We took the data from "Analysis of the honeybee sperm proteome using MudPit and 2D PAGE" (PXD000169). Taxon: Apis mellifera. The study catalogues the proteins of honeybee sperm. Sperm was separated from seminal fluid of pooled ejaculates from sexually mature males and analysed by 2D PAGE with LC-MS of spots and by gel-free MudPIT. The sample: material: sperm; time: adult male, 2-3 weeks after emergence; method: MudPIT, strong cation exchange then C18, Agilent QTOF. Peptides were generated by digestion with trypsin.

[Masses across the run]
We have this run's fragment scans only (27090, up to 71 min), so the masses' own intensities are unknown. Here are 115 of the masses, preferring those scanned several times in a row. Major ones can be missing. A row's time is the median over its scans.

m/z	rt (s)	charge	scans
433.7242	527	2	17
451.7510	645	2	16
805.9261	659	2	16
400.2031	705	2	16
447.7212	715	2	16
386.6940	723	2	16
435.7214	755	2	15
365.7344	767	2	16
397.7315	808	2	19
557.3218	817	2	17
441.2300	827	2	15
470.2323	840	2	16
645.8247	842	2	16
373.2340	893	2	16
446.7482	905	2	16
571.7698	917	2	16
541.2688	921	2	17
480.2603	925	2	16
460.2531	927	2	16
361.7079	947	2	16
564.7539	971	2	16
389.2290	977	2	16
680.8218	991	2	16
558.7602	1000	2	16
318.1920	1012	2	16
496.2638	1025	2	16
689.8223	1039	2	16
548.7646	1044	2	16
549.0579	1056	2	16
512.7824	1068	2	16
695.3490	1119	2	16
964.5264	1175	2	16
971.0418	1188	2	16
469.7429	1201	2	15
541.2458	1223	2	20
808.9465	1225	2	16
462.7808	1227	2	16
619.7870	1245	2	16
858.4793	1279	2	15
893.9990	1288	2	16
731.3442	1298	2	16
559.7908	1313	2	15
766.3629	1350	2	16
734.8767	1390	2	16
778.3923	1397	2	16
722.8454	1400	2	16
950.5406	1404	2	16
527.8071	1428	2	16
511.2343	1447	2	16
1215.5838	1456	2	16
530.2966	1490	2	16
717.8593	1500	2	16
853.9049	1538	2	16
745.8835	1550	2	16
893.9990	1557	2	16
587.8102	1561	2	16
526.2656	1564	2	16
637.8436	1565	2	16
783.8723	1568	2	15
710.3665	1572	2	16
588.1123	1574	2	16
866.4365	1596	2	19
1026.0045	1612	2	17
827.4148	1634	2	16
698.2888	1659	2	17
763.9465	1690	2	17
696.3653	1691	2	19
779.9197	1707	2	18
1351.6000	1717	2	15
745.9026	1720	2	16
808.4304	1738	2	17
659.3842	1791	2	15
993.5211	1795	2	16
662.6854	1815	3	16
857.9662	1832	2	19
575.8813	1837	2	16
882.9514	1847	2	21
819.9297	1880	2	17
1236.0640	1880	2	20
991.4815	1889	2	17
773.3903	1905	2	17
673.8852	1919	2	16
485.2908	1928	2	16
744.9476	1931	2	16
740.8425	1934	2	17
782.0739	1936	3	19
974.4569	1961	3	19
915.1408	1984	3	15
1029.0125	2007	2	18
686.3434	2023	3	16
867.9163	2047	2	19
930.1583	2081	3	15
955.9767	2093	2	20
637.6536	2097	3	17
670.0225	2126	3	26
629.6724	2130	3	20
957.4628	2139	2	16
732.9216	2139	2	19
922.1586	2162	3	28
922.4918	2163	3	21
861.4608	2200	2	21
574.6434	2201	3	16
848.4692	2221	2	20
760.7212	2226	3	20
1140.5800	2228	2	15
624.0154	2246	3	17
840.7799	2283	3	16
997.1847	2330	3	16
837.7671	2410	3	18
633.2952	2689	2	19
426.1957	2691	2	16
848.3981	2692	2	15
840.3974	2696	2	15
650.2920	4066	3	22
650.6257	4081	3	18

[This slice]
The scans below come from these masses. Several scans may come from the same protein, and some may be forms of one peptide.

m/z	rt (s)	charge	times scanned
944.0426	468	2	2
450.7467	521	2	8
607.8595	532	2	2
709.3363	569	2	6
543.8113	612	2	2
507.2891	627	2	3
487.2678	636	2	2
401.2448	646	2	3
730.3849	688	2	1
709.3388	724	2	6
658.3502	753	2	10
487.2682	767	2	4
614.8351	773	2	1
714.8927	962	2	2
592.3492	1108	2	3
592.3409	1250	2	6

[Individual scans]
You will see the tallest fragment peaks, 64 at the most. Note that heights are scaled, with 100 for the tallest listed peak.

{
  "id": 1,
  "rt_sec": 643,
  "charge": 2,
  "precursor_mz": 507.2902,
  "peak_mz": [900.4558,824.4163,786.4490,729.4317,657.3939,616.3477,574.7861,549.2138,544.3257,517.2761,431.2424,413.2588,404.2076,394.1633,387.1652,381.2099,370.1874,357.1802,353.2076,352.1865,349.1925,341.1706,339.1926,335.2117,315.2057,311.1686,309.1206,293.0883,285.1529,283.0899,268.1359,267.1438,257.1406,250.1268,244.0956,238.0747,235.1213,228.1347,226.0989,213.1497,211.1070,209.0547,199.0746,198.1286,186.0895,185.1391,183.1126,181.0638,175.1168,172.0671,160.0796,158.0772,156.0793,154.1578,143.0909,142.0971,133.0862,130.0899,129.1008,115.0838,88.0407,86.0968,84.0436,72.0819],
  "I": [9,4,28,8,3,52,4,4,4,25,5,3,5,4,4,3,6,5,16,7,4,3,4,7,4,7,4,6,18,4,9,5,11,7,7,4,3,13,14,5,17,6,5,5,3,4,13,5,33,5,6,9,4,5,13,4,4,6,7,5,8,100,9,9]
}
Hits:
1. LNGIVINDR (99%)
What each peak is: 86.0968 [imm(L/I)], 616.3477 [y5], 175.1168 [y1], 786.4490 [y7], 517.2761 [y4], 285.1529 [b3], 211.1070 [b2-NH3], 228.1347 [b2], 72.0819 [imm(V)], 268.1359 [b3-NH3], 900.4558 [y8], 729.4317 [y6], 88.0407 [imm(D)], 250.1268 [y4-H2O²⁺], 267.1438 [b3-H2O], 387.1652 [y3-NH3], 381.2099 [b4-NH3]

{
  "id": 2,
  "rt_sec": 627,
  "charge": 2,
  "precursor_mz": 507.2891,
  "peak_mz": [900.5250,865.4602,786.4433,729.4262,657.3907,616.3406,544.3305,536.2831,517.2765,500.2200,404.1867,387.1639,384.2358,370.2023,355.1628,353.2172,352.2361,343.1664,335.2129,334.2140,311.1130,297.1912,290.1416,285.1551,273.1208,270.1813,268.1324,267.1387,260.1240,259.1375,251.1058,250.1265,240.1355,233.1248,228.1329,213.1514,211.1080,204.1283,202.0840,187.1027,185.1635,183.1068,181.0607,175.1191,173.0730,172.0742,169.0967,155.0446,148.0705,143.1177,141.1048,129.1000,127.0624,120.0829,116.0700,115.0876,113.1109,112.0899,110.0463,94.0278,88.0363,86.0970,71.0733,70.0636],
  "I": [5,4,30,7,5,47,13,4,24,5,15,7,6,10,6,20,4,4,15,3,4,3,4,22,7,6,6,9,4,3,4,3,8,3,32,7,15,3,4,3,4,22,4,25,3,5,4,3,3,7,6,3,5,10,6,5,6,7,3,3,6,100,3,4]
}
Same precursor as scan 1 and at about the same time. Recurring here: that scan's b2, b3, y1, y4, y5, y6 and y7.
Hits:
1. LNGIVINDR (99%)
What each peak is: 86.0970 [imm(L/I)], 616.3406 [y5], 228.1329 [b2], 786.4433 [y7], 175.1191 [y1], 517.2765 [y4], 285.1551 [b3], 404.1867 [y3], 211.1080 [b2-NH3], 267.1387 [b3-H2O], 112.0899 [imm(R-NH3)], 273.1208 [y2-NH3], 387.1639 [y3-NH3], 729.4262 [y6], 268.1324 [b3-NH3], 270.1813 [internal GIV], 88.0363 [imm(D)], 172.0742 [internal NG], 343.1664 [internal IND], 290.1416 [y2], 259.1375 [y4²⁺]

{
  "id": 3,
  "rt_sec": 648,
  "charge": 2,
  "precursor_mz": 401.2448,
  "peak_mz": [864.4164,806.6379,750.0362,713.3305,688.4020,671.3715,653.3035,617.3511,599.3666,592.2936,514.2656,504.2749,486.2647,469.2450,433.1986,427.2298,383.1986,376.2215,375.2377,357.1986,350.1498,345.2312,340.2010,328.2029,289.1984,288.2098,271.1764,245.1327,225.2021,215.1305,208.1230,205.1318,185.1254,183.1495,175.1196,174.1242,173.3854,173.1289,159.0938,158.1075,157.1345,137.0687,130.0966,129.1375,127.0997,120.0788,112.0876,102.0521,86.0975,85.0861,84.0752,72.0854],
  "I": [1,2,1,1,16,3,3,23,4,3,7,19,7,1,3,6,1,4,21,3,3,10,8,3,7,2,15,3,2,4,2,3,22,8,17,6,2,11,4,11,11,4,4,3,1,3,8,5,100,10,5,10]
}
Hits:
1. IAIESLR (99%)
What each peak is: 86.0975 [imm(L/I)], 617.3511 [y5], 185.1254 [b2], 375.2377 [y3], 504.2749 [y4], 175.1196 [y1], 688.4020 [y6], 271.1764 [y2-NH3], 157.1345 [a2], 112.0876 [imm(R-NH3)], 486.2647 [y4-H2O], 599.3666 [y5-H2O], 671.3715 [y6-NH3], 288.2098 [y2]

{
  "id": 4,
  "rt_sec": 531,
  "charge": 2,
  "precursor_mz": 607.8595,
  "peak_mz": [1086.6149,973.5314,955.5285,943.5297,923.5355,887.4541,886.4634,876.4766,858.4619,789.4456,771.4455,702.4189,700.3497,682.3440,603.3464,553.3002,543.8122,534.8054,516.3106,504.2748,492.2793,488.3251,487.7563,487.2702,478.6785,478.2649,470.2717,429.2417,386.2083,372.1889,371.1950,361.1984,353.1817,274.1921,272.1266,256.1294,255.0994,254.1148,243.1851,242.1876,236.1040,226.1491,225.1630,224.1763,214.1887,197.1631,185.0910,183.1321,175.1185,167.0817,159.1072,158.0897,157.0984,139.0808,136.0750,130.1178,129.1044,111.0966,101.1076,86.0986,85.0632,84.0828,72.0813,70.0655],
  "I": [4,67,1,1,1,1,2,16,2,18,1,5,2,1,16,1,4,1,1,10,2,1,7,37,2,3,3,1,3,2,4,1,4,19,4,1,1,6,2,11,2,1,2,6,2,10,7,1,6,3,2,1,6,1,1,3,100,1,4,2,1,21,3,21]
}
Hits:
1. KLPSSVVTEVR (99%)
What each peak is: 973.5314 [y9], 487.2702 [y9²⁺], 70.0655 [imm(P)], 84.0828 [imm(K-NH3)], 274.1921 [y2], 789.4456 [y7], 876.4766 [y8], 603.3464 [y5], 242.1876 [b2], 504.2748 [y4], 185.0910 [internal PS], 224.1763 [b2-H2O], 254.1148 [internal PSS-H2O], 175.1185 [y1], 157.0984 [internal PS-CO], 702.4189 [y6], 1086.6149 [y10], 101.1076 [a1], 543.8122 [y10²⁺], 371.1950 [internal PSSV], 272.1266 [internal PSS], 386.2083 [y3-NH3], 478.2649 [y9-H2O²⁺], 72.0813 [imm(V)], 167.0817 [internal PS-H2O], 225.1630 [b2-NH3], 86.0986 [imm(L/I)], 214.1887 [a2], 858.4619 [y8-H2O], 771.4455 [y7-H2O], 158.0897 [y1-NH3], 955.5285 [y9-H2O], 534.8054 [y10-H2O²⁺]

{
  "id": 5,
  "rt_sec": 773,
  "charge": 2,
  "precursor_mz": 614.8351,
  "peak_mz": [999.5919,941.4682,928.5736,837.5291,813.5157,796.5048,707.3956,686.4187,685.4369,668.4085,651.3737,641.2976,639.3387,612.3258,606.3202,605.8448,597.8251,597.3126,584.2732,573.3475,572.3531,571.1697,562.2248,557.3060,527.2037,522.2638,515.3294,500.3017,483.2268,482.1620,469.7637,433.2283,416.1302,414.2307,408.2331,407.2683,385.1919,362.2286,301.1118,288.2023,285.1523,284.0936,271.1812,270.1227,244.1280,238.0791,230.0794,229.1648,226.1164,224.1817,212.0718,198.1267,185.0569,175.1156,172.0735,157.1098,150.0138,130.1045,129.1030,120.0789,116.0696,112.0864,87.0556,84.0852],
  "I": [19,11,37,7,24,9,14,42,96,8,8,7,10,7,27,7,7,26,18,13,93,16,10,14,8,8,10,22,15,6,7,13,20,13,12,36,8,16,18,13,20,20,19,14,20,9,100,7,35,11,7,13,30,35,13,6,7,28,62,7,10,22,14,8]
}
Hits:
1. DNADKLGNILR (99%)
What each peak is: 230.0794 [b2], 685.4369 [y6], 572.3531 [y5], 928.5736 [y8], 407.2683 [y7²⁺], 175.1156 [y1], 606.3202 [prec-NH3²⁺], 813.5157 [y7], 112.0864 [imm(R-NH3)], 500.3017 [y9²⁺], 285.1523 [internal LGN], 284.0936 [b3-NH3], 244.1280 [internal DK], 416.1302 [b4], 271.1812 [y2-NH3], 999.5919 [y9], 301.1118 [b3], 557.3060 [y10²⁺], 87.0556 [imm(N)], 172.0735 [internal GN], 573.3475 [y5+i], 288.2023 [y2], 414.2307 [internal DKLG], 941.4682 [b9], 515.3294 [y4], 796.5048 [y7-NH3], 668.4085 [y6-NH3], 527.2037 [b5-NH3], 212.0718 [b2-H2O], 605.8448 [prec-H2O²⁺], 157.1098 [y1-H2O]

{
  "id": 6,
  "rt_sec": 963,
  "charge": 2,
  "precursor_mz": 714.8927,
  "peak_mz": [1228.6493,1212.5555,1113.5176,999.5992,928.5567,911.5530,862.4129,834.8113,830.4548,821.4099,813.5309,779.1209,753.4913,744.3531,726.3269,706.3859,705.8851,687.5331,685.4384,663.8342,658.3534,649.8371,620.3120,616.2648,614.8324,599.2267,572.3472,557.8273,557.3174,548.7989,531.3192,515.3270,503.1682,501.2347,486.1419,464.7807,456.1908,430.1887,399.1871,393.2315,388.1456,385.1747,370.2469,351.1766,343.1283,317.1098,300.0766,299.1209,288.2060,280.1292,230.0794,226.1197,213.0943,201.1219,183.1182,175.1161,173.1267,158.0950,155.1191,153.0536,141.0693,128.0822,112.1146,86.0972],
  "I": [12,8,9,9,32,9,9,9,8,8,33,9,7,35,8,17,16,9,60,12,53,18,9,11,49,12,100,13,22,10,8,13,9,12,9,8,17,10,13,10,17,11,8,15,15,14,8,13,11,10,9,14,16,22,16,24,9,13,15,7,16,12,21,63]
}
Compared with scan 5, this peptide measures about 200.12 Da heavier. Shared peaks include that scan's y2, y4, y5, y6, y7, y8, y9 and y10²⁺. Moved by the same mass: that scan's b2 to 430.1887 (b4 here), b3 to 501.2347 (b5 here).
Hits:
1. LSDNADKLGNILR (99%)
What each peak is: 572.3472 [y5], 86.0972 [imm(L/I)], 685.4384 [y6], 658.3534 [y12²⁺], 614.8324 [y11²⁺], 744.3531 [b7], 813.5309 [y7], 928.5567 [y8], 175.1161 [y1], 557.3174 [y10²⁺], 201.1219 [b2], 649.8371 [y12-NH3²⁺], 388.1456 [internal SDNA], 706.3859 [prec-NH3²⁺], 183.1182 [b2-H2O], 705.8851 [prec-H2O²⁺], 317.1098 [internal SDN], 515.3270 [y4], 158.0950 [y1-NH3], 557.8273 [y10²⁺+i], 501.2347 [b5], 599.2267 [b6-NH3], 1228.6493 [y11], 288.2060 [y2], 616.2648 [b6], 548.7989 [y10-NH3²⁺], 430.1887 [b4], 230.0794 [internal DN], 173.1267 [a2], 911.5530 [y8-NH3], 999.5992 [y9], 464.7807 [y8²⁺], 726.3269 [b7-H2O]

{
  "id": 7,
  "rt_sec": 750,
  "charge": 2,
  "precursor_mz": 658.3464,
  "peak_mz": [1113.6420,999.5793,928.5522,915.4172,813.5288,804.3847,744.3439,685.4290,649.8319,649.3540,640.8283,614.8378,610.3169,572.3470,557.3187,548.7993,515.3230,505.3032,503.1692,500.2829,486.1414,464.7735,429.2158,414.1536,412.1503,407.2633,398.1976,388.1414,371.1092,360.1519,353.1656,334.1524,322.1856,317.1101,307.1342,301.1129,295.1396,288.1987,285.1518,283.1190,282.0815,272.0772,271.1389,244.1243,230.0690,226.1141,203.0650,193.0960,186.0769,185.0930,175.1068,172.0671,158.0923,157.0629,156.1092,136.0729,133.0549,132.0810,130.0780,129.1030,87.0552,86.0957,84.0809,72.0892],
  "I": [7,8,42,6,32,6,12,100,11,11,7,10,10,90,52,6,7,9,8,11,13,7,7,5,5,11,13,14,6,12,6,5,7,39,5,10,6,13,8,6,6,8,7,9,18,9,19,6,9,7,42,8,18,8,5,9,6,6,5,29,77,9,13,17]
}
Relative to scan 5, the neutral mass is about 87.02 Da heavier. Recurring here: scan 5's y4, y5, y6, y7, y7²⁺, y8, y9 and y10²⁺. Shifted by that mass: that scan's b2 to 317.1101 (b3 here), b3 to 388.1414 (b4 here).
Hits:
1. SDNADKLGNILR (99%)
What each peak is: 685.4290 [y6], 572.3470 [y5], 87.0552 [imm(N)], 557.3187 [y10²⁺], 928.5522 [y8], 317.1101 [b3], 813.5288 [y7], 203.0650 [b2], 158.0923 [y1-NH3], 388.1414 [b4], 288.1987 [y2], 486.1414 [b5-NH3], 84.0809 [imm(K-NH3)], 360.1519 [a4], 744.3439 [b7], 407.2633 [y7²⁺], 649.3540 [prec-H2O²⁺], 649.8319 [prec-NH3²⁺], 500.2829 [y9²⁺], 614.8378 [y11²⁺], 301.1129 [internal DNA], 244.1243 [internal DK], 86.0957 [imm(L/I)], 503.1692 [b5], 285.1518 [internal LGN], 172.0671 [internal GN], 999.5793 [y9], 464.7735 [y8²⁺], 515.3230 [y4], 1113.6420 [y10], 371.1092 [b4-NH3], 548.7993 [y10-NH3²⁺], 915.4172 [b9], 307.1342 [b6-H2O²⁺]

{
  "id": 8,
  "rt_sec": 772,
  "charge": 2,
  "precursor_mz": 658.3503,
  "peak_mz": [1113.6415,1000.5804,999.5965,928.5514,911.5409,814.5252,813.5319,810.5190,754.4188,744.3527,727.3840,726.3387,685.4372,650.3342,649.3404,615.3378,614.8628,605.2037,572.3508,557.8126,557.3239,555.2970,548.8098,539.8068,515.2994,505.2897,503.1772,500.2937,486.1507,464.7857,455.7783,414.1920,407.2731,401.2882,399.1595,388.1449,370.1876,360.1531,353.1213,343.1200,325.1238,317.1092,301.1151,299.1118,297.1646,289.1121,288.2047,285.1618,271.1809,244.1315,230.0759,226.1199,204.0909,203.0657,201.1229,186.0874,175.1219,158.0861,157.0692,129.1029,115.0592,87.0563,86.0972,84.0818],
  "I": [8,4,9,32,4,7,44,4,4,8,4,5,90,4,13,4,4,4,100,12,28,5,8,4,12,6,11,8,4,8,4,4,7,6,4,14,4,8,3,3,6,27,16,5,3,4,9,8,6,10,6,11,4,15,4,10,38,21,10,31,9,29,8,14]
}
The same precursor as scan 7 and at about the same time. The peaks in common include that scan's y7, y7²⁺, y8, y8²⁺, y9, y9²⁺, y10 and y10²⁺.
Hits:
1. SDNADKLGNILR (99%)
What each peak is: 572.3508 [y5], 685.4372 [y6], 813.5319 [y7], 175.1219 [y1], 928.5514 [y8], 87.0563 [imm(N)], 557.3239 [y10²⁺], 317.1092 [b3], 301.1151 [internal DNA], 203.0657 [b2], 84.0818 [imm(K-NH3)], 388.1449 [b4], 649.3404 [prec-H2O²⁺], 503.1772 [b5], 186.0874 [internal NA], 244.1315 [internal DK], 999.5965 [y9], 288.2047 [y2], 500.2937 [y9²⁺], 1113.6415 [y10], 360.1531 [a4], 464.7857 [y8²⁺], 86.0972 [imm(L/I)], 744.3527 [b7], 548.8098 [y10-NH3²⁺], 814.5252 [y7+i], 407.2731 [y7²⁺], 401.2882 [y3], 230.0759 [internal DN], 271.1809 [y2-NH3], 726.3387 [b7-H2O], 911.5409 [y8-NH3], 455.7783 [y8-H2O²⁺], 486.1507 [b5-NH3], 289.1121 [a3]

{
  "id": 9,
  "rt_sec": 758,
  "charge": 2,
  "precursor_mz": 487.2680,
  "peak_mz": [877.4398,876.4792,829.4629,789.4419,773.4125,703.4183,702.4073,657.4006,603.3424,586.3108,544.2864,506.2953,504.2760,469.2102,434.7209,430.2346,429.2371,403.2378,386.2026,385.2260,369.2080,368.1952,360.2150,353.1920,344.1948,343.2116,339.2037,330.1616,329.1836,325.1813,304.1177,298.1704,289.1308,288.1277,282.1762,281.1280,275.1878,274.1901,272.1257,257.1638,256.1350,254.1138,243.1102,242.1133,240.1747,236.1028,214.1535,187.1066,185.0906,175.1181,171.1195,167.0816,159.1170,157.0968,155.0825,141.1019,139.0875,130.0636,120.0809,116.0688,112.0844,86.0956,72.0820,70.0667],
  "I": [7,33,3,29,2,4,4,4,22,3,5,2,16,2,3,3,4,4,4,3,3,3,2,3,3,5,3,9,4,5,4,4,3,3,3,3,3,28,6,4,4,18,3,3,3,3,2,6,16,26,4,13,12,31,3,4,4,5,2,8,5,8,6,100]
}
Relative to scan 4, this peptide measures about 241.18 Da lighter. The peaks in common include that scan's y1, y2, y4, y5, y6, y7 and y8.
Hits:
1. PSSVVTEVR (99%)
What each peak is: 70.0667 [imm(P)], 876.4792 [y8], 157.0968 [a2], 789.4419 [y7], 274.1901 [y2], 175.1181 [y1], 603.3424 [y5], 254.1138 [b3-H2O], 504.2760 [y4], 185.0906 [b2], 167.0816 [b2-H2O], 330.1616 [internal VTE], 187.1066 [internal SV], 72.0820 [imm(V)], 272.1257 [b3], 112.0844 [imm(R-NH3)], 403.2378 [y3], 257.1638 [y2-NH3], 702.4073 [y6], 429.2371 [internal VVTE], 386.2026 [y3-NH3], 430.2346 [y8-NH3²⁺], 385.2260 [y3-H2O], 586.3108 [y5-NH3]

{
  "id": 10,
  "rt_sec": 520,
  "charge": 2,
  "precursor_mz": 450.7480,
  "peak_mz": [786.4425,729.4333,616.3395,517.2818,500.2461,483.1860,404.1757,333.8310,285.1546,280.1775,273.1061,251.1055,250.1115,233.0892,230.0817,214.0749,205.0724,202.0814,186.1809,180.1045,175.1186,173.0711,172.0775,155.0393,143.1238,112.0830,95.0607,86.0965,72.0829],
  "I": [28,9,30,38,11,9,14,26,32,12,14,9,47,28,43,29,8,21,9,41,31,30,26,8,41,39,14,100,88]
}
Relative to scan 2, the neutral mass is about 113.08 Da lighter. The peaks in common include scan 2's y1, y3, y4, y5, y6 and y7. Shifted by that mass: scan 2's b3 to 172.0775 (b2 here).
Hits:
1. NGIVINDR (99%)
What each peak is: 86.0965 [imm(L/I)], 72.0829 [imm(V)], 517.2818 [y4], 285.1546 [b3], 175.1186 [y1], 616.3395 [y5], 786.4425 [y7], 172.0775 [b2], 404.1757 [y3], 500.2461 [y4-NH3], 729.4333 [y6], 155.0393 [b2-NH3]

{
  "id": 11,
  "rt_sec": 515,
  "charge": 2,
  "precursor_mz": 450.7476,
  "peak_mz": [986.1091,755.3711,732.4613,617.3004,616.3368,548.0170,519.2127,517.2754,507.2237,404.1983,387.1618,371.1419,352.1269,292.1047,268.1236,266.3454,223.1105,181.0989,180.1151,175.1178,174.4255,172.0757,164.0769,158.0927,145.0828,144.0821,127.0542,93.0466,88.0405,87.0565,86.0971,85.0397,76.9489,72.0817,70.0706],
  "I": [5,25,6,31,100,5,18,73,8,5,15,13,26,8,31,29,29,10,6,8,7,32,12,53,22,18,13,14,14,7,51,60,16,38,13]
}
Same precursor as scan 10 and at about the same time. The peaks in common include scan 10's b2, y1, y4 and y5.
Hits:
1. NGIVINDR (99%)
What each peak is: 616.3368 [y5], 517.2754 [y4], 158.0927 [y1-NH3], 86.0971 [imm(L/I)], 72.0817 [imm(V)], 172.0757 [b2], 268.1236 [b3-NH3], 144.0821 [a2], 387.1618 [y3-NH3], 88.0405 [imm(D)], 175.1178 [y1], 87.0565 [a1], 404.1983 [y3]

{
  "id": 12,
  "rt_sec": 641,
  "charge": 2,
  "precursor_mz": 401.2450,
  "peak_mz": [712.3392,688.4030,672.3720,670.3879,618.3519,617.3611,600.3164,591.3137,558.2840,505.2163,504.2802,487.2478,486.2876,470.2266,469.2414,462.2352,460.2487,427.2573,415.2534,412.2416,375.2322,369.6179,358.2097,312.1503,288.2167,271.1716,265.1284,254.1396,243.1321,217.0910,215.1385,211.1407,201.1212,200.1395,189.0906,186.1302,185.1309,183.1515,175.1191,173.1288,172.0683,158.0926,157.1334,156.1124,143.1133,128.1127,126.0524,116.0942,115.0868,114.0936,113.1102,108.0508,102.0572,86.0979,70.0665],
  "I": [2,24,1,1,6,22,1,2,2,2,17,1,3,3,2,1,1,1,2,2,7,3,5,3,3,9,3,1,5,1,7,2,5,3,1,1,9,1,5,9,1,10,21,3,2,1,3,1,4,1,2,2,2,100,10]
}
The same precursor as scan 3 and at about the same time. The peaks in common include that scan's b2, y1, y3, y4, y5 and y6.
Hits:
1. IAIESLR (99%)
What each peak is: 86.0979 [imm(L/I)], 688.4030 [y6], 617.3611 [y5], 157.1334 [a2], 504.2802 [y4], 158.0926 [y1-NH3], 173.1288 [internal SL-CO], 185.1309 [b2], 271.1716 [y2-NH3], 375.2322 [y3], 215.1385 [internal IE-CO], 243.1321 [internal IE], 358.2097 [y3-NH3], 175.1191 [y1], 201.1212 [internal SL], 102.0572 [imm(E)], 427.2573 [b4], 487.2478 [y4-NH3], 670.3879 [y6-H2O]

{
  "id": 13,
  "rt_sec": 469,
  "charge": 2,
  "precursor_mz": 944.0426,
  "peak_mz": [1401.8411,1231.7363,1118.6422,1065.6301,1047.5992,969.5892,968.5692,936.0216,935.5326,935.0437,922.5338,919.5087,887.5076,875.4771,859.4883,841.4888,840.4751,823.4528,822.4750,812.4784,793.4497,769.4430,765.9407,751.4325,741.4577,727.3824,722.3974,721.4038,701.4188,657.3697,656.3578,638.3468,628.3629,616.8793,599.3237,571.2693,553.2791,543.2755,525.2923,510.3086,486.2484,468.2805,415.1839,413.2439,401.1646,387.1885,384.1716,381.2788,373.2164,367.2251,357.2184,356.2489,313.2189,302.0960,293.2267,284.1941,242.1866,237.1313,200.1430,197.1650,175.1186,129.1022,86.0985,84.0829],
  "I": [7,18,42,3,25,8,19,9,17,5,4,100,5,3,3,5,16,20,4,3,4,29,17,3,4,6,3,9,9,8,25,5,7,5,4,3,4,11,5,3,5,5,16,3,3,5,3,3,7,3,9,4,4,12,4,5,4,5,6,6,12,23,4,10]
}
Hits:
1. LKDEGLIAKPTPNHVVR (99%)
What each peak is: 919.5087 [y8], 1118.6422 [y10], 769.4430 [b7], 1047.5992 [y9], 656.3578 [b6], 823.4528 [y15²⁺], 968.5692 [b9], 1231.7363 [y11], 935.5326 [prec-NH3²⁺], 765.9407 [y14²⁺], 840.4751 [b8], 415.1839 [internal DEGL], 175.1186 [y1], 302.0960 [internal DEG], 543.2755 [b5], 84.0829 [imm(K-NH3)], 721.4038 [y6], 701.4188 [y13²⁺], 936.0216 [prec-NH3²⁺+i], 357.2184 [b3], 657.3697 [b6+i], 1401.8411 [y13], 628.3629 [a6], 200.1430 [internal AK], 935.0437 [prec-H2O²⁺], 237.1313 [internal HV], 638.3468 [b6-H2O], 284.1941 [internal GLI], 841.4888 [b8+i], 887.5076 [y16²⁺], 486.2484 [b4], 86.0985 [imm(L/I)], 741.4577 [a7], 313.2189 [internal IAK], 822.4750 [y7], 242.1866 [b2], 413.2439 [internal EGLI], 510.3086 [y4], 722.3974 [y6+i], 1065.6301 [b10], 812.4784 [a8], 751.4325 [b7-H2O]

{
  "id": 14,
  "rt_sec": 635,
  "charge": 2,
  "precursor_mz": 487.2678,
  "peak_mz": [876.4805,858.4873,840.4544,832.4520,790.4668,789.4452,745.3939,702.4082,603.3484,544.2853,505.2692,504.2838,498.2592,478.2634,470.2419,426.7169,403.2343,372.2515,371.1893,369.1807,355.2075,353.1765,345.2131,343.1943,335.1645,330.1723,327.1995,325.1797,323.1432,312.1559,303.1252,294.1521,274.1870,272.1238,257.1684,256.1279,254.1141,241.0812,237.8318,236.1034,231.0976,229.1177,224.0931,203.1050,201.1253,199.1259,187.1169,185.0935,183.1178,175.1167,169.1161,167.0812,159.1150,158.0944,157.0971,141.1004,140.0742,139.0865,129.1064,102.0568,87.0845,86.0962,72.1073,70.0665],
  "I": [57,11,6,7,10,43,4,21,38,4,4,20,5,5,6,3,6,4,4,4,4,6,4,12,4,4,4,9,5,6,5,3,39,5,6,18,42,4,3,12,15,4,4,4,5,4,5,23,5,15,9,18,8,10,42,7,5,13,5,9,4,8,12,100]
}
Same precursor as scan 9, but 2 min earlier. Shared peaks include scan 9's y1, y2, y3, y4, y5, y6, y7 and y8.
Hits:
1. PSSVVTEVR (99%)
What each peak is: 70.0665 [imm(P)], 876.4805 [y8], 789.4452 [y7], 157.0971 [a2], 254.1141 [b3-H2O], 274.1870 [y2], 603.3484 [y5], 185.0935 [b2], 702.4082 [y6], 504.2838 [y4], 167.0812 [b2-H2O], 175.1167 [y1], 231.0976 [internal TE], 343.1943 [y6-NH3²⁺], 858.4873 [y8-H2O], 158.0944 [y1-NH3], 102.0568 [imm(E)], 353.1765 [b4-H2O], 257.1684 [y2-NH3], 403.2343 [y3], 478.2634 [prec-H2O²⁺], 201.1253 [internal VT], 272.1238 [b3], 371.1893 [b4], 229.1177 [internal EV], 203.1050 [internal TE-CO]

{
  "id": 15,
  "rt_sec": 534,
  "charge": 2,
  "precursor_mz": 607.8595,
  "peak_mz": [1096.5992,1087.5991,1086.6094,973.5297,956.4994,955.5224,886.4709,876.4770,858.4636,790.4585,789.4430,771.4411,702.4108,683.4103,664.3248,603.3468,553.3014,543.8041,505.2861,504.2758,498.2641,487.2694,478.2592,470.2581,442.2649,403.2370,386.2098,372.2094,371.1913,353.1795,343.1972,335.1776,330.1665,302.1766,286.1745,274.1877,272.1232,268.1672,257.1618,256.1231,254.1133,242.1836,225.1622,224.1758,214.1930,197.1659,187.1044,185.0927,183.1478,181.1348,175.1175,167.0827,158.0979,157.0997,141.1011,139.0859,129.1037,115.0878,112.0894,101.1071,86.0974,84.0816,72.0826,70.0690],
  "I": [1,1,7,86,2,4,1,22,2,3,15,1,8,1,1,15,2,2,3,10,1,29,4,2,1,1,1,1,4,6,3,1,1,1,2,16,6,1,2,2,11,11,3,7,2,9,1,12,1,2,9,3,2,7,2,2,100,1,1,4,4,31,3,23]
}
Same precursor as scan 4 and at about the same time. Shared peaks include scan 4's y5, y6, y7, y8, y9, y9²⁺, y10 and y10²⁺.
Hits:
1. KLPSSVVTEVR (99%)
What each peak is: 973.5297 [y9], 84.0816 [imm(K-NH3)], 487.2694 [y9²⁺], 876.4770 [y8], 274.1877 [y2], 789.4430 [y7], 603.3468 [y5], 185.0927 [internal PS], 254.1133 [internal PSS-H2O], 242.1836 [b2], 504.2758 [y4], 175.1175 [y1], 702.4108 [y6], 224.1758 [b2-H2O], 157.0997 [internal PS-CO], 1086.6094 [y10], 272.1232 [internal PSS], 101.1071 [a1], 371.1913 [internal PSSV], 86.0974 [imm(L/I)], 955.5224 [y9-H2O], 478.2592 [y9-H2O²⁺], 225.1622 [b2-NH3], 343.1972 [y6-NH3²⁺], 72.0826 [imm(V)], 167.0827 [internal PS-H2O], 790.4585 [y7+i], 505.2861 [y4+i], 470.2581 [internal PSSVV], 858.4636 [y8-H2O], 543.8041 [y10²⁺], 956.4994 [y9-NH3], 286.1745 [internal SVV], 214.1930 [a2], 771.4411 [y7-H2O], 268.1672 [internal SVV-H2O], 330.1665 [internal VTE], 386.2098 [y3-NH3], 302.1766 [y5²⁺], 403.2370 [y3], 187.1044 [internal SV], 112.0894 [imm(R-NH3)], 1087.5991 [y10+i]

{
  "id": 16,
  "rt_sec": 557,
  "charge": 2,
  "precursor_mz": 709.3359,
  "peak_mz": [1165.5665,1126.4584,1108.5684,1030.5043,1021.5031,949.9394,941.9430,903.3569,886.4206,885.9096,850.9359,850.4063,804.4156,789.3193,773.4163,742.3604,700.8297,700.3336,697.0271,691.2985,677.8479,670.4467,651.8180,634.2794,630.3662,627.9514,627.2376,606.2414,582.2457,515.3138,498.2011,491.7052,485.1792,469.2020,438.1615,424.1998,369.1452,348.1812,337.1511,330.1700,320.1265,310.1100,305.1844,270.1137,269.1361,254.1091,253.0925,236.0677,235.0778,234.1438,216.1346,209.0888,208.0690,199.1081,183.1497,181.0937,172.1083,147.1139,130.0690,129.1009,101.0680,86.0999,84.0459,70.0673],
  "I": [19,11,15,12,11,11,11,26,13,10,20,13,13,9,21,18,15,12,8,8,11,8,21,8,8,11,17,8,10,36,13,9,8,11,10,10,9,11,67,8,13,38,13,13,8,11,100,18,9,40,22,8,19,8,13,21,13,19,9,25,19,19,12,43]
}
Hits:
1. DHGSTFSGNPLASK (99%)
What each peak is: 253.0925 [b2], 70.0673 [imm(P)], 234.1438 [y2], 310.1100 [b3], 515.3138 [y5], 903.3569 [b9], 129.1009 [y1-H2O], 216.1346 [y2-H2O], 773.4163 [y8], 651.8180 [y13²⁺], 1165.5665 [y12], 147.1139 [y1], 627.2376 [b6-H2O], 700.8297 [prec-NH3²⁺], 1108.5684 [y11], 305.1844 [y3], 498.2011 [b5], 700.3336 [prec-H2O²⁺], 1021.5031 [y10], 491.7052 [b10-H2O²⁺], 235.0778 [b2-H2O], 789.3193 [b8]

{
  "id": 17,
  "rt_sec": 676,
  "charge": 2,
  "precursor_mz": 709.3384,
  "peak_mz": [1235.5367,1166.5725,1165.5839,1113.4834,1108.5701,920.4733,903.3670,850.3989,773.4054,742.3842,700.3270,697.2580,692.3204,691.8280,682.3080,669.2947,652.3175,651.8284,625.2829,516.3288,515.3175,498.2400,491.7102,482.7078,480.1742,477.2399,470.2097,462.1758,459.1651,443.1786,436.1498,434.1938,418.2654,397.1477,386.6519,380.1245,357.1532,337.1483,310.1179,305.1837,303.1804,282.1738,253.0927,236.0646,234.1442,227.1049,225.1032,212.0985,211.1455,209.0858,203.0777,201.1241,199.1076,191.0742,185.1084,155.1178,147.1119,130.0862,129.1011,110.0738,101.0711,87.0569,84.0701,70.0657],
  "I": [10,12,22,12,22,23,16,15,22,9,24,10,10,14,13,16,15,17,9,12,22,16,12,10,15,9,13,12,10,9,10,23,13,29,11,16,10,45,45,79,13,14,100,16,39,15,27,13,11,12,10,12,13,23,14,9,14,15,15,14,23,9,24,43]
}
Same precursor as scan 16, but 2 min later. Shared peaks include scan 16's y1, y2, y3, y5, y8, y11, y12 and y13²⁺.
Hits:
1. DHGSTFSGNPLASK (99%)
What each peak is: 253.0927 [b2], 305.1837 [y3], 310.1179 [b3], 70.0657 [imm(P)], 234.1442 [y2], 397.1477 [b4], 225.1032 [a2], 700.3270 [prec-H2O²⁺], 920.4733 [y9], 515.3175 [y5], 773.4054 [y8], 1165.5839 [y12], 1108.5701 [y11], 651.8284 [y13²⁺], 903.3670 [b9], 129.1011 [y1-H2O], 480.1742 [b5-H2O], 130.0862 [y1-NH3], 110.0738 [imm(H)], 147.1119 [y1], 212.0985 [internal NP], 418.2654 [y4], 1166.5725 [y12+i], 516.3288 [y5+i], 1113.4834 [b11], 491.7102 [b10-H2O²⁺], 211.1455 [internal PL], 443.1786 [b9-H2O²⁺], 87.0569 [imm(N)]

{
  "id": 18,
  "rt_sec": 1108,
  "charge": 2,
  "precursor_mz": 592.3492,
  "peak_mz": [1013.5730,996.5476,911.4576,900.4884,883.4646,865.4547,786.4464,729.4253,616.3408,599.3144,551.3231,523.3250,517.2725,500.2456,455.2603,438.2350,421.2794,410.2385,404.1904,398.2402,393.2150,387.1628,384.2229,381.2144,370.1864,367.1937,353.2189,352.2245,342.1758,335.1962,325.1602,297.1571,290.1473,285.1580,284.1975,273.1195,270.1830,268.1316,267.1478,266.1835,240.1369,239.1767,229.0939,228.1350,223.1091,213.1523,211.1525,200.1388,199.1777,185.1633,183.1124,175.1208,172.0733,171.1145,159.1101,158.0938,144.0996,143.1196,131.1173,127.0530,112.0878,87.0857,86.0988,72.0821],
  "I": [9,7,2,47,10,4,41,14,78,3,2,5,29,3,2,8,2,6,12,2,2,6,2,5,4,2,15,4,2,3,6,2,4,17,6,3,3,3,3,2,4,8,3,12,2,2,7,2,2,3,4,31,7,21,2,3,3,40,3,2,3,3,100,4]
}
Compared with scan 1, the neutral mass is about 170.12 Da heavier. Shared peaks include scan 1's y1, y4, y5, y6 and y7. Shifted by that mass: scan 1's b3 to 455.2603 (b5 here).
Hits:
1. GLLNGIVINDR (90%)
What each peak is: 616.3408 [y5], 900.4884 [y8], 786.4464 [y7], 143.1196 [a2], 175.1208 [y1], 517.2725 [y4], 171.1145 [b2], 285.1580 [internal LNG], 729.4253 [y6], 404.1904 [y3], 228.1350 [internal LN], 883.4646 [y8-NH3], 1013.5730 [y9], 438.2350 [b5-NH3], 172.0733 [internal NG], 996.5476 [y9-NH3], 387.1628 [y3-NH3], 284.1975 [b3], 381.2144 [b4-NH3], 72.0821 [imm(V)], 290.1473 [y2], 500.2456 [y4-NH3], 273.1195 [y2-NH3], 270.1830 [internal GIV], 599.3144 [y5-NH3], 112.0878 [imm(R-NH3)], 158.0938 [y1-NH3], 384.2229 [internal NGIV], 200.1388 [internal LN-CO], 551.3231 [b6-NH3], 398.2402 [b4], 455.2603 [b5], 266.1835 [b3-H2O]

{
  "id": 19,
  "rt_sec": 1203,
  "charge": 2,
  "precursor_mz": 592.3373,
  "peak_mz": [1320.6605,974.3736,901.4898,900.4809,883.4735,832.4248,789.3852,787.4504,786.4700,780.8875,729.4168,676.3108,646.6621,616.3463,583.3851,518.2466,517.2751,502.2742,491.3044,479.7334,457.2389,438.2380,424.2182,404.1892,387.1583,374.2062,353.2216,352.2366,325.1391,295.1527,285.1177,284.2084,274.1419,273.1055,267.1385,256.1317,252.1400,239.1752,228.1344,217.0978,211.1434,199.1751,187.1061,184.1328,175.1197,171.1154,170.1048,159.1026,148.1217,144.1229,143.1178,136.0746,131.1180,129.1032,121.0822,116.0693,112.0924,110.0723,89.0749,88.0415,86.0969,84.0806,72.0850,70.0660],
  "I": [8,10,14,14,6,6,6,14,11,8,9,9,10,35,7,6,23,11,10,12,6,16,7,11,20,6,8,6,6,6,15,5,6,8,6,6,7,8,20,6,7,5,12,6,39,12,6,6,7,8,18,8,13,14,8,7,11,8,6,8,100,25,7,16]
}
Same precursor as scan 18, but 2 min later. Shared peaks include that scan's b2, y1, y3, y4, y5, y6 and y8.
Hits:
1. GLLNGIVINDR (90%)
What each peak is: 86.0969 [imm(L/I)], 175.1197 [y1], 616.3463 [y5], 517.2751 [y4], 387.1583 [y3-NH3], 228.1344 [internal LN], 143.1178 [a2], 438.2380 [b5-NH3], 901.4898 [y8+i], 900.4809 [y8], 171.1154 [b2], 404.1892 [y3], 786.4700 [y7], 729.4168 [y6], 88.0415 [imm(D)], 883.4735 [y8-NH3]

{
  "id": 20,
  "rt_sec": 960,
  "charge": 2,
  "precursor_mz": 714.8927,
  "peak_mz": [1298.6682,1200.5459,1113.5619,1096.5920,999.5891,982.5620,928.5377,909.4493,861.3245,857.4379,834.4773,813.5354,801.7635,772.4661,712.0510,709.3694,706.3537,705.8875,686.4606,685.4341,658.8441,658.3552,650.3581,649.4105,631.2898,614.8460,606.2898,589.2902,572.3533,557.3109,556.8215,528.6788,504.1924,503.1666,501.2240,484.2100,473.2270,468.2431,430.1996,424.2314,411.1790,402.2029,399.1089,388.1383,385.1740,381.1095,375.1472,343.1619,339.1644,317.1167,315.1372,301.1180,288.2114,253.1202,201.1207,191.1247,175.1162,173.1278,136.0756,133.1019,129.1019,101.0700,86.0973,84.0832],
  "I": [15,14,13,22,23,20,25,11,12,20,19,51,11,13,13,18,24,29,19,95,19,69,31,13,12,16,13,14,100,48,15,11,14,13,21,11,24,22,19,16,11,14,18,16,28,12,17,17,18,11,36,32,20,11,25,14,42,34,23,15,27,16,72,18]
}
Same precursor as scan 6 and at about the same time. Recurring here: that scan's y5, y6, y7, y8, y9, y10²⁺, y11²⁺ and y12²⁺.
Hits:
1. LSDNADKLGNILR (99%)
What each peak is: 572.3533 [y5], 685.4341 [y6], 86.0973 [imm(L/I)], 658.3552 [y12²⁺], 813.5354 [y7], 557.3109 [y10²⁺], 175.1162 [y1], 173.1278 [a2], 301.1180 [internal DNA], 705.8875 [prec-H2O²⁺], 201.1207 [b2], 928.5377 [y8], 706.3537 [prec-NH3²⁺], 999.5891 [y9], 1096.5920 [y10-NH3], 501.2240 [b5], 288.2114 [y2], 982.5620 [y9-NH3], 857.4379 [b8], 430.1996 [b4], 84.0832 [imm(K-NH3)], 614.8460 [y11²⁺], 1298.6682 [y12-NH3], 402.2029 [a4], 484.2100 [b5-NH3]

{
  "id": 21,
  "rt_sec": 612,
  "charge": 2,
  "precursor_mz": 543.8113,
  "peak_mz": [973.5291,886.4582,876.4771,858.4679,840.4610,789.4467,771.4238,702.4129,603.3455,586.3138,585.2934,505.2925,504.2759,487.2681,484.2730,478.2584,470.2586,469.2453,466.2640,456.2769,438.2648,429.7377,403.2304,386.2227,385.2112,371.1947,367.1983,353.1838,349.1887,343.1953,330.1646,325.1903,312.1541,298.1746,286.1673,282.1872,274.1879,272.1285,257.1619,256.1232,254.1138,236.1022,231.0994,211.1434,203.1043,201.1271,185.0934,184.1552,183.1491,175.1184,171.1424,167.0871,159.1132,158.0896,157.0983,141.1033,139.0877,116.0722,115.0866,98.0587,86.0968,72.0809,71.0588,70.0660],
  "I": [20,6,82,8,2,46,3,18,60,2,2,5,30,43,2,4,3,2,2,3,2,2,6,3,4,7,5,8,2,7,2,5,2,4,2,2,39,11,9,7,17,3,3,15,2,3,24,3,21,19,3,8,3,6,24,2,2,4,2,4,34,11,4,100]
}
Relative to scan 9, the neutral mass is about 113.09 Da heavier. Shared peaks include that scan's y1, y2, y3, y4, y5, y6, y7 and y8. Moved by the same mass: scan 9's b2 to 298.1746 (b3 here), b3 to 385.2112 (b4 here).
Hits:
1. LPSSVVTEVR (99%)
What each peak is: 70.0660 [imm(P)], 876.4771 [y8], 603.3455 [y5], 789.4467 [y7], 487.2681 [y9²⁺], 274.1879 [y2], 86.0968 [imm(L/I)], 504.2759 [y4], 185.0934 [internal PS], 157.0983 [internal PS-CO], 183.1491 [a2], 973.5291 [y9], 175.1184 [y1], 702.4129 [y6], 254.1138 [internal PSS-H2O], 211.1434 [b2], 272.1285 [internal PSS], 72.0809 [imm(V)], 257.1619 [y2-NH3], 858.4679 [y8-H2O], 371.1947 [internal PSSV], 343.1953 [y6-NH3²⁺], 158.0896 [y1-NH3], 403.2304 [y3], 367.1983 [b4-H2O], 298.1746 [b3], 478.2584 [y9-H2O²⁺], 385.2112 [b4], 470.2586 [internal PSSVV], 231.0994 [internal TE], 456.2769 [a5], 386.2227 [y7-H2O²⁺], 184.1552 [a2+i], 201.1271 [internal VT], 203.1043 [internal TE-CO], 312.1541 [internal VTE-H2O], 330.1646 [internal VTE], 466.2640 [b5-H2O], 484.2730 [b5], 429.7377 [y8-H2O²⁺], 586.3138 [y5-NH3]

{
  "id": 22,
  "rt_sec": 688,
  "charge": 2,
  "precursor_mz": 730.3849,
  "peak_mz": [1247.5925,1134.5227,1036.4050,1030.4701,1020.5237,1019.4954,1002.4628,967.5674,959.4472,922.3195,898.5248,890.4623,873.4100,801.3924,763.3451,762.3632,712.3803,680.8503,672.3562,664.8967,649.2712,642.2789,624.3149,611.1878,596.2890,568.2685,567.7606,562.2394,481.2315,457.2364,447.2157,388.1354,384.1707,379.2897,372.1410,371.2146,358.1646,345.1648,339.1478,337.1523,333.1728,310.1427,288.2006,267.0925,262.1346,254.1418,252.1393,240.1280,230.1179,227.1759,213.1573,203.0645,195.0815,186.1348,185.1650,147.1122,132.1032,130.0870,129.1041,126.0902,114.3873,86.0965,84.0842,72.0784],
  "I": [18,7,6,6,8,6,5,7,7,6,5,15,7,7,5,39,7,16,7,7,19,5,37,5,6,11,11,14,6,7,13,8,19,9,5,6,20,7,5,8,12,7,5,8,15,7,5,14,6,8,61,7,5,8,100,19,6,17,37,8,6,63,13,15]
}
Hits:
1. VILDEKLSDNADK (99%)
What each peak is: 185.1650 [a2], 86.0965 [imm(L/I)], 213.1573 [b2], 762.3632 [y7], 129.1041 [y1-H2O], 624.3149 [y11²⁺], 358.1646 [internal LDE], 649.2712 [y6], 147.1122 [y1], 1247.5925 [y11], 130.0870 [y1-NH3], 680.8503 [y12²⁺], 72.0784 [imm(V)], 262.1346 [y2], 890.4623 [y8], 562.2394 [y5], 447.2157 [y4], 333.1728 [y3], 568.2685 [y10²⁺+i], 567.7606 [y10²⁺], 227.1759 [internal IL], 1134.5227 [y10], 873.4100 [y8-NH3], 672.3562 [y12-NH3²⁺], 203.0645 [internal SD], 1019.4954 [y9], 898.5248 [b8], 1002.4628 [y9-NH3]

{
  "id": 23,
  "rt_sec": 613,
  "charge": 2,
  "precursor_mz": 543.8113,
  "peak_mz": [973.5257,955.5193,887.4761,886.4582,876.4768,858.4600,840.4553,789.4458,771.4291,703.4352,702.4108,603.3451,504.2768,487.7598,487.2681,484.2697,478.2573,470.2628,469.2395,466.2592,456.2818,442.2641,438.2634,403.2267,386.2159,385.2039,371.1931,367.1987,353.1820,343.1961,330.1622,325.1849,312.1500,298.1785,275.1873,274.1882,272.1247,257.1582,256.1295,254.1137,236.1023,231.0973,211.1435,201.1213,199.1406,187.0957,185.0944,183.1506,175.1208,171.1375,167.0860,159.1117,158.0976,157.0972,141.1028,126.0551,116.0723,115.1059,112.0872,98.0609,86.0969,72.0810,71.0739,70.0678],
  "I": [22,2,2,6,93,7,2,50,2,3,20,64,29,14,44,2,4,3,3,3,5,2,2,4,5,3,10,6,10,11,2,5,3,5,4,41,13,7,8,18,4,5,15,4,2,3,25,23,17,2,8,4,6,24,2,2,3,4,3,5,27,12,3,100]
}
Same precursor as scan 21 and at about the same time. Shared peaks include scan 21's y3, y4, y5, y6, y7, y8, y9 and y9²⁺.
Hits:
1. LPSSVVTEVR (99%)
What each peak is: 70.0678 [imm(P)], 876.4768 [y8], 603.3451 [y5], 789.4458 [y7], 487.2681 [y9²⁺], 274.1882 [y2], 504.2768 [y4], 86.0969 [imm(L/I)], 185.0944 [internal PS], 157.0972 [internal PS-CO], 183.1506 [a2], 973.5257 [y9], 702.4108 [y6], 254.1137 [internal PSS-H2O], 175.1208 [y1], 211.1435 [b2], 272.1247 [internal PSS], 72.0810 [imm(V)], 343.1961 [y6-NH3²⁺], 371.1931 [internal PSSV], 858.4600 [y8-H2O], 257.1582 [y2-NH3], 367.1987 [b4-H2O], 158.0976 [internal PS-CO+i], 456.2818 [a5], 231.0973 [internal TE], 298.1785 [b3], 403.2267 [y3], 478.2573 [y9-H2O²⁺], 275.1873 [y2+i], 201.1213 [internal VT], 466.2592 [b5-H2O], 312.1500 [internal VTE-H2O], 470.2628 [internal PSSVV], 385.2039 [b4], 112.0872 [imm(R-NH3)], 771.4291 [y7-H2O], 955.5193 [y9-H2O], 330.1622 [internal VTE], 199.1406 [internal VV], 484.2697 [b5]

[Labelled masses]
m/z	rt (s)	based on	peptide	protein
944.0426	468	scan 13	LKDEGLIAKPTPNHVVR	Ornithine aminotransferase, mitochondrial (A0A7M7IW91)
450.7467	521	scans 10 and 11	NGIVINDR	Ornithine aminotransferase, mitochondrial (A0A7M7IW91)
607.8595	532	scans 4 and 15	KLPSSVVTEVR	Ornithine aminotransferase, mitochondrial (A0A7M7IW91)
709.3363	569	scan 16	DHGSTFSGNPLASK	Ornithine aminotransferase, mitochondrial (A0A7M7IW91)
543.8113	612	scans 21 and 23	LPSSVVTEVR	Ornithine aminotransferase, mitochondrial (A0A7M7IW91)
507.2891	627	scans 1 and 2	LNGIVINDR	Ornithine aminotransferase, mitochondrial (A0A7M7IW91)
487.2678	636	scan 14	PSSVVTEVR	Ornithine aminotransferase, mitochondrial (A0A7M7IW91)
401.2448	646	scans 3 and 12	IAIESLR	Ornithine aminotransferase, mitochondrial (A0A7M7IW91)
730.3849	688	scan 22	VILDEKLSDNADK	Ornithine aminotransferase, mitochondrial (A0A7M7IW91)
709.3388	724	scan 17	DHGSTFSGNPLASK	Ornithine aminotransferase, mitochondrial (A0A7M7IW91)
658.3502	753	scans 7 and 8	SDNADKLGNILR	Ornithine aminotransferase, mitochondrial (A0A7M7IW91)
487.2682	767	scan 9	PSSVVTEVR	Ornithine aminotransferase, mitochondrial (A0A7M7IW91)
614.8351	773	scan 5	DNADKLGNILR	Ornithine aminotransferase, mitochondrial (A0A7M7IW91)
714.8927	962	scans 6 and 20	LSDNADKLGNILR	Ornithine aminotransferase, mitochondrial (A0A7M7IW91)
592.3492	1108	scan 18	GLLNGIVINDR	Ornithine aminotransferase, mitochondrial (A0A7M7IW91)
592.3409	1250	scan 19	GLLNGIVINDR	Ornithine aminotransferase, mitochondrial (A0A7M7IW91)

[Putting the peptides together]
- Scans 1, 2, 3, 4, 5, 6, 7, 8, 9, 10, 11, 12, 13, 14, 15, 16, 17, 18, 19, 20, 21, 22 and 23: 13 peptides of Ornithine aminotransferase, mitochondrial (410582, A0A7M7IW91). These scans cover residues 368-407, 412-422, 425-435 and 445-461 of its 490 residues.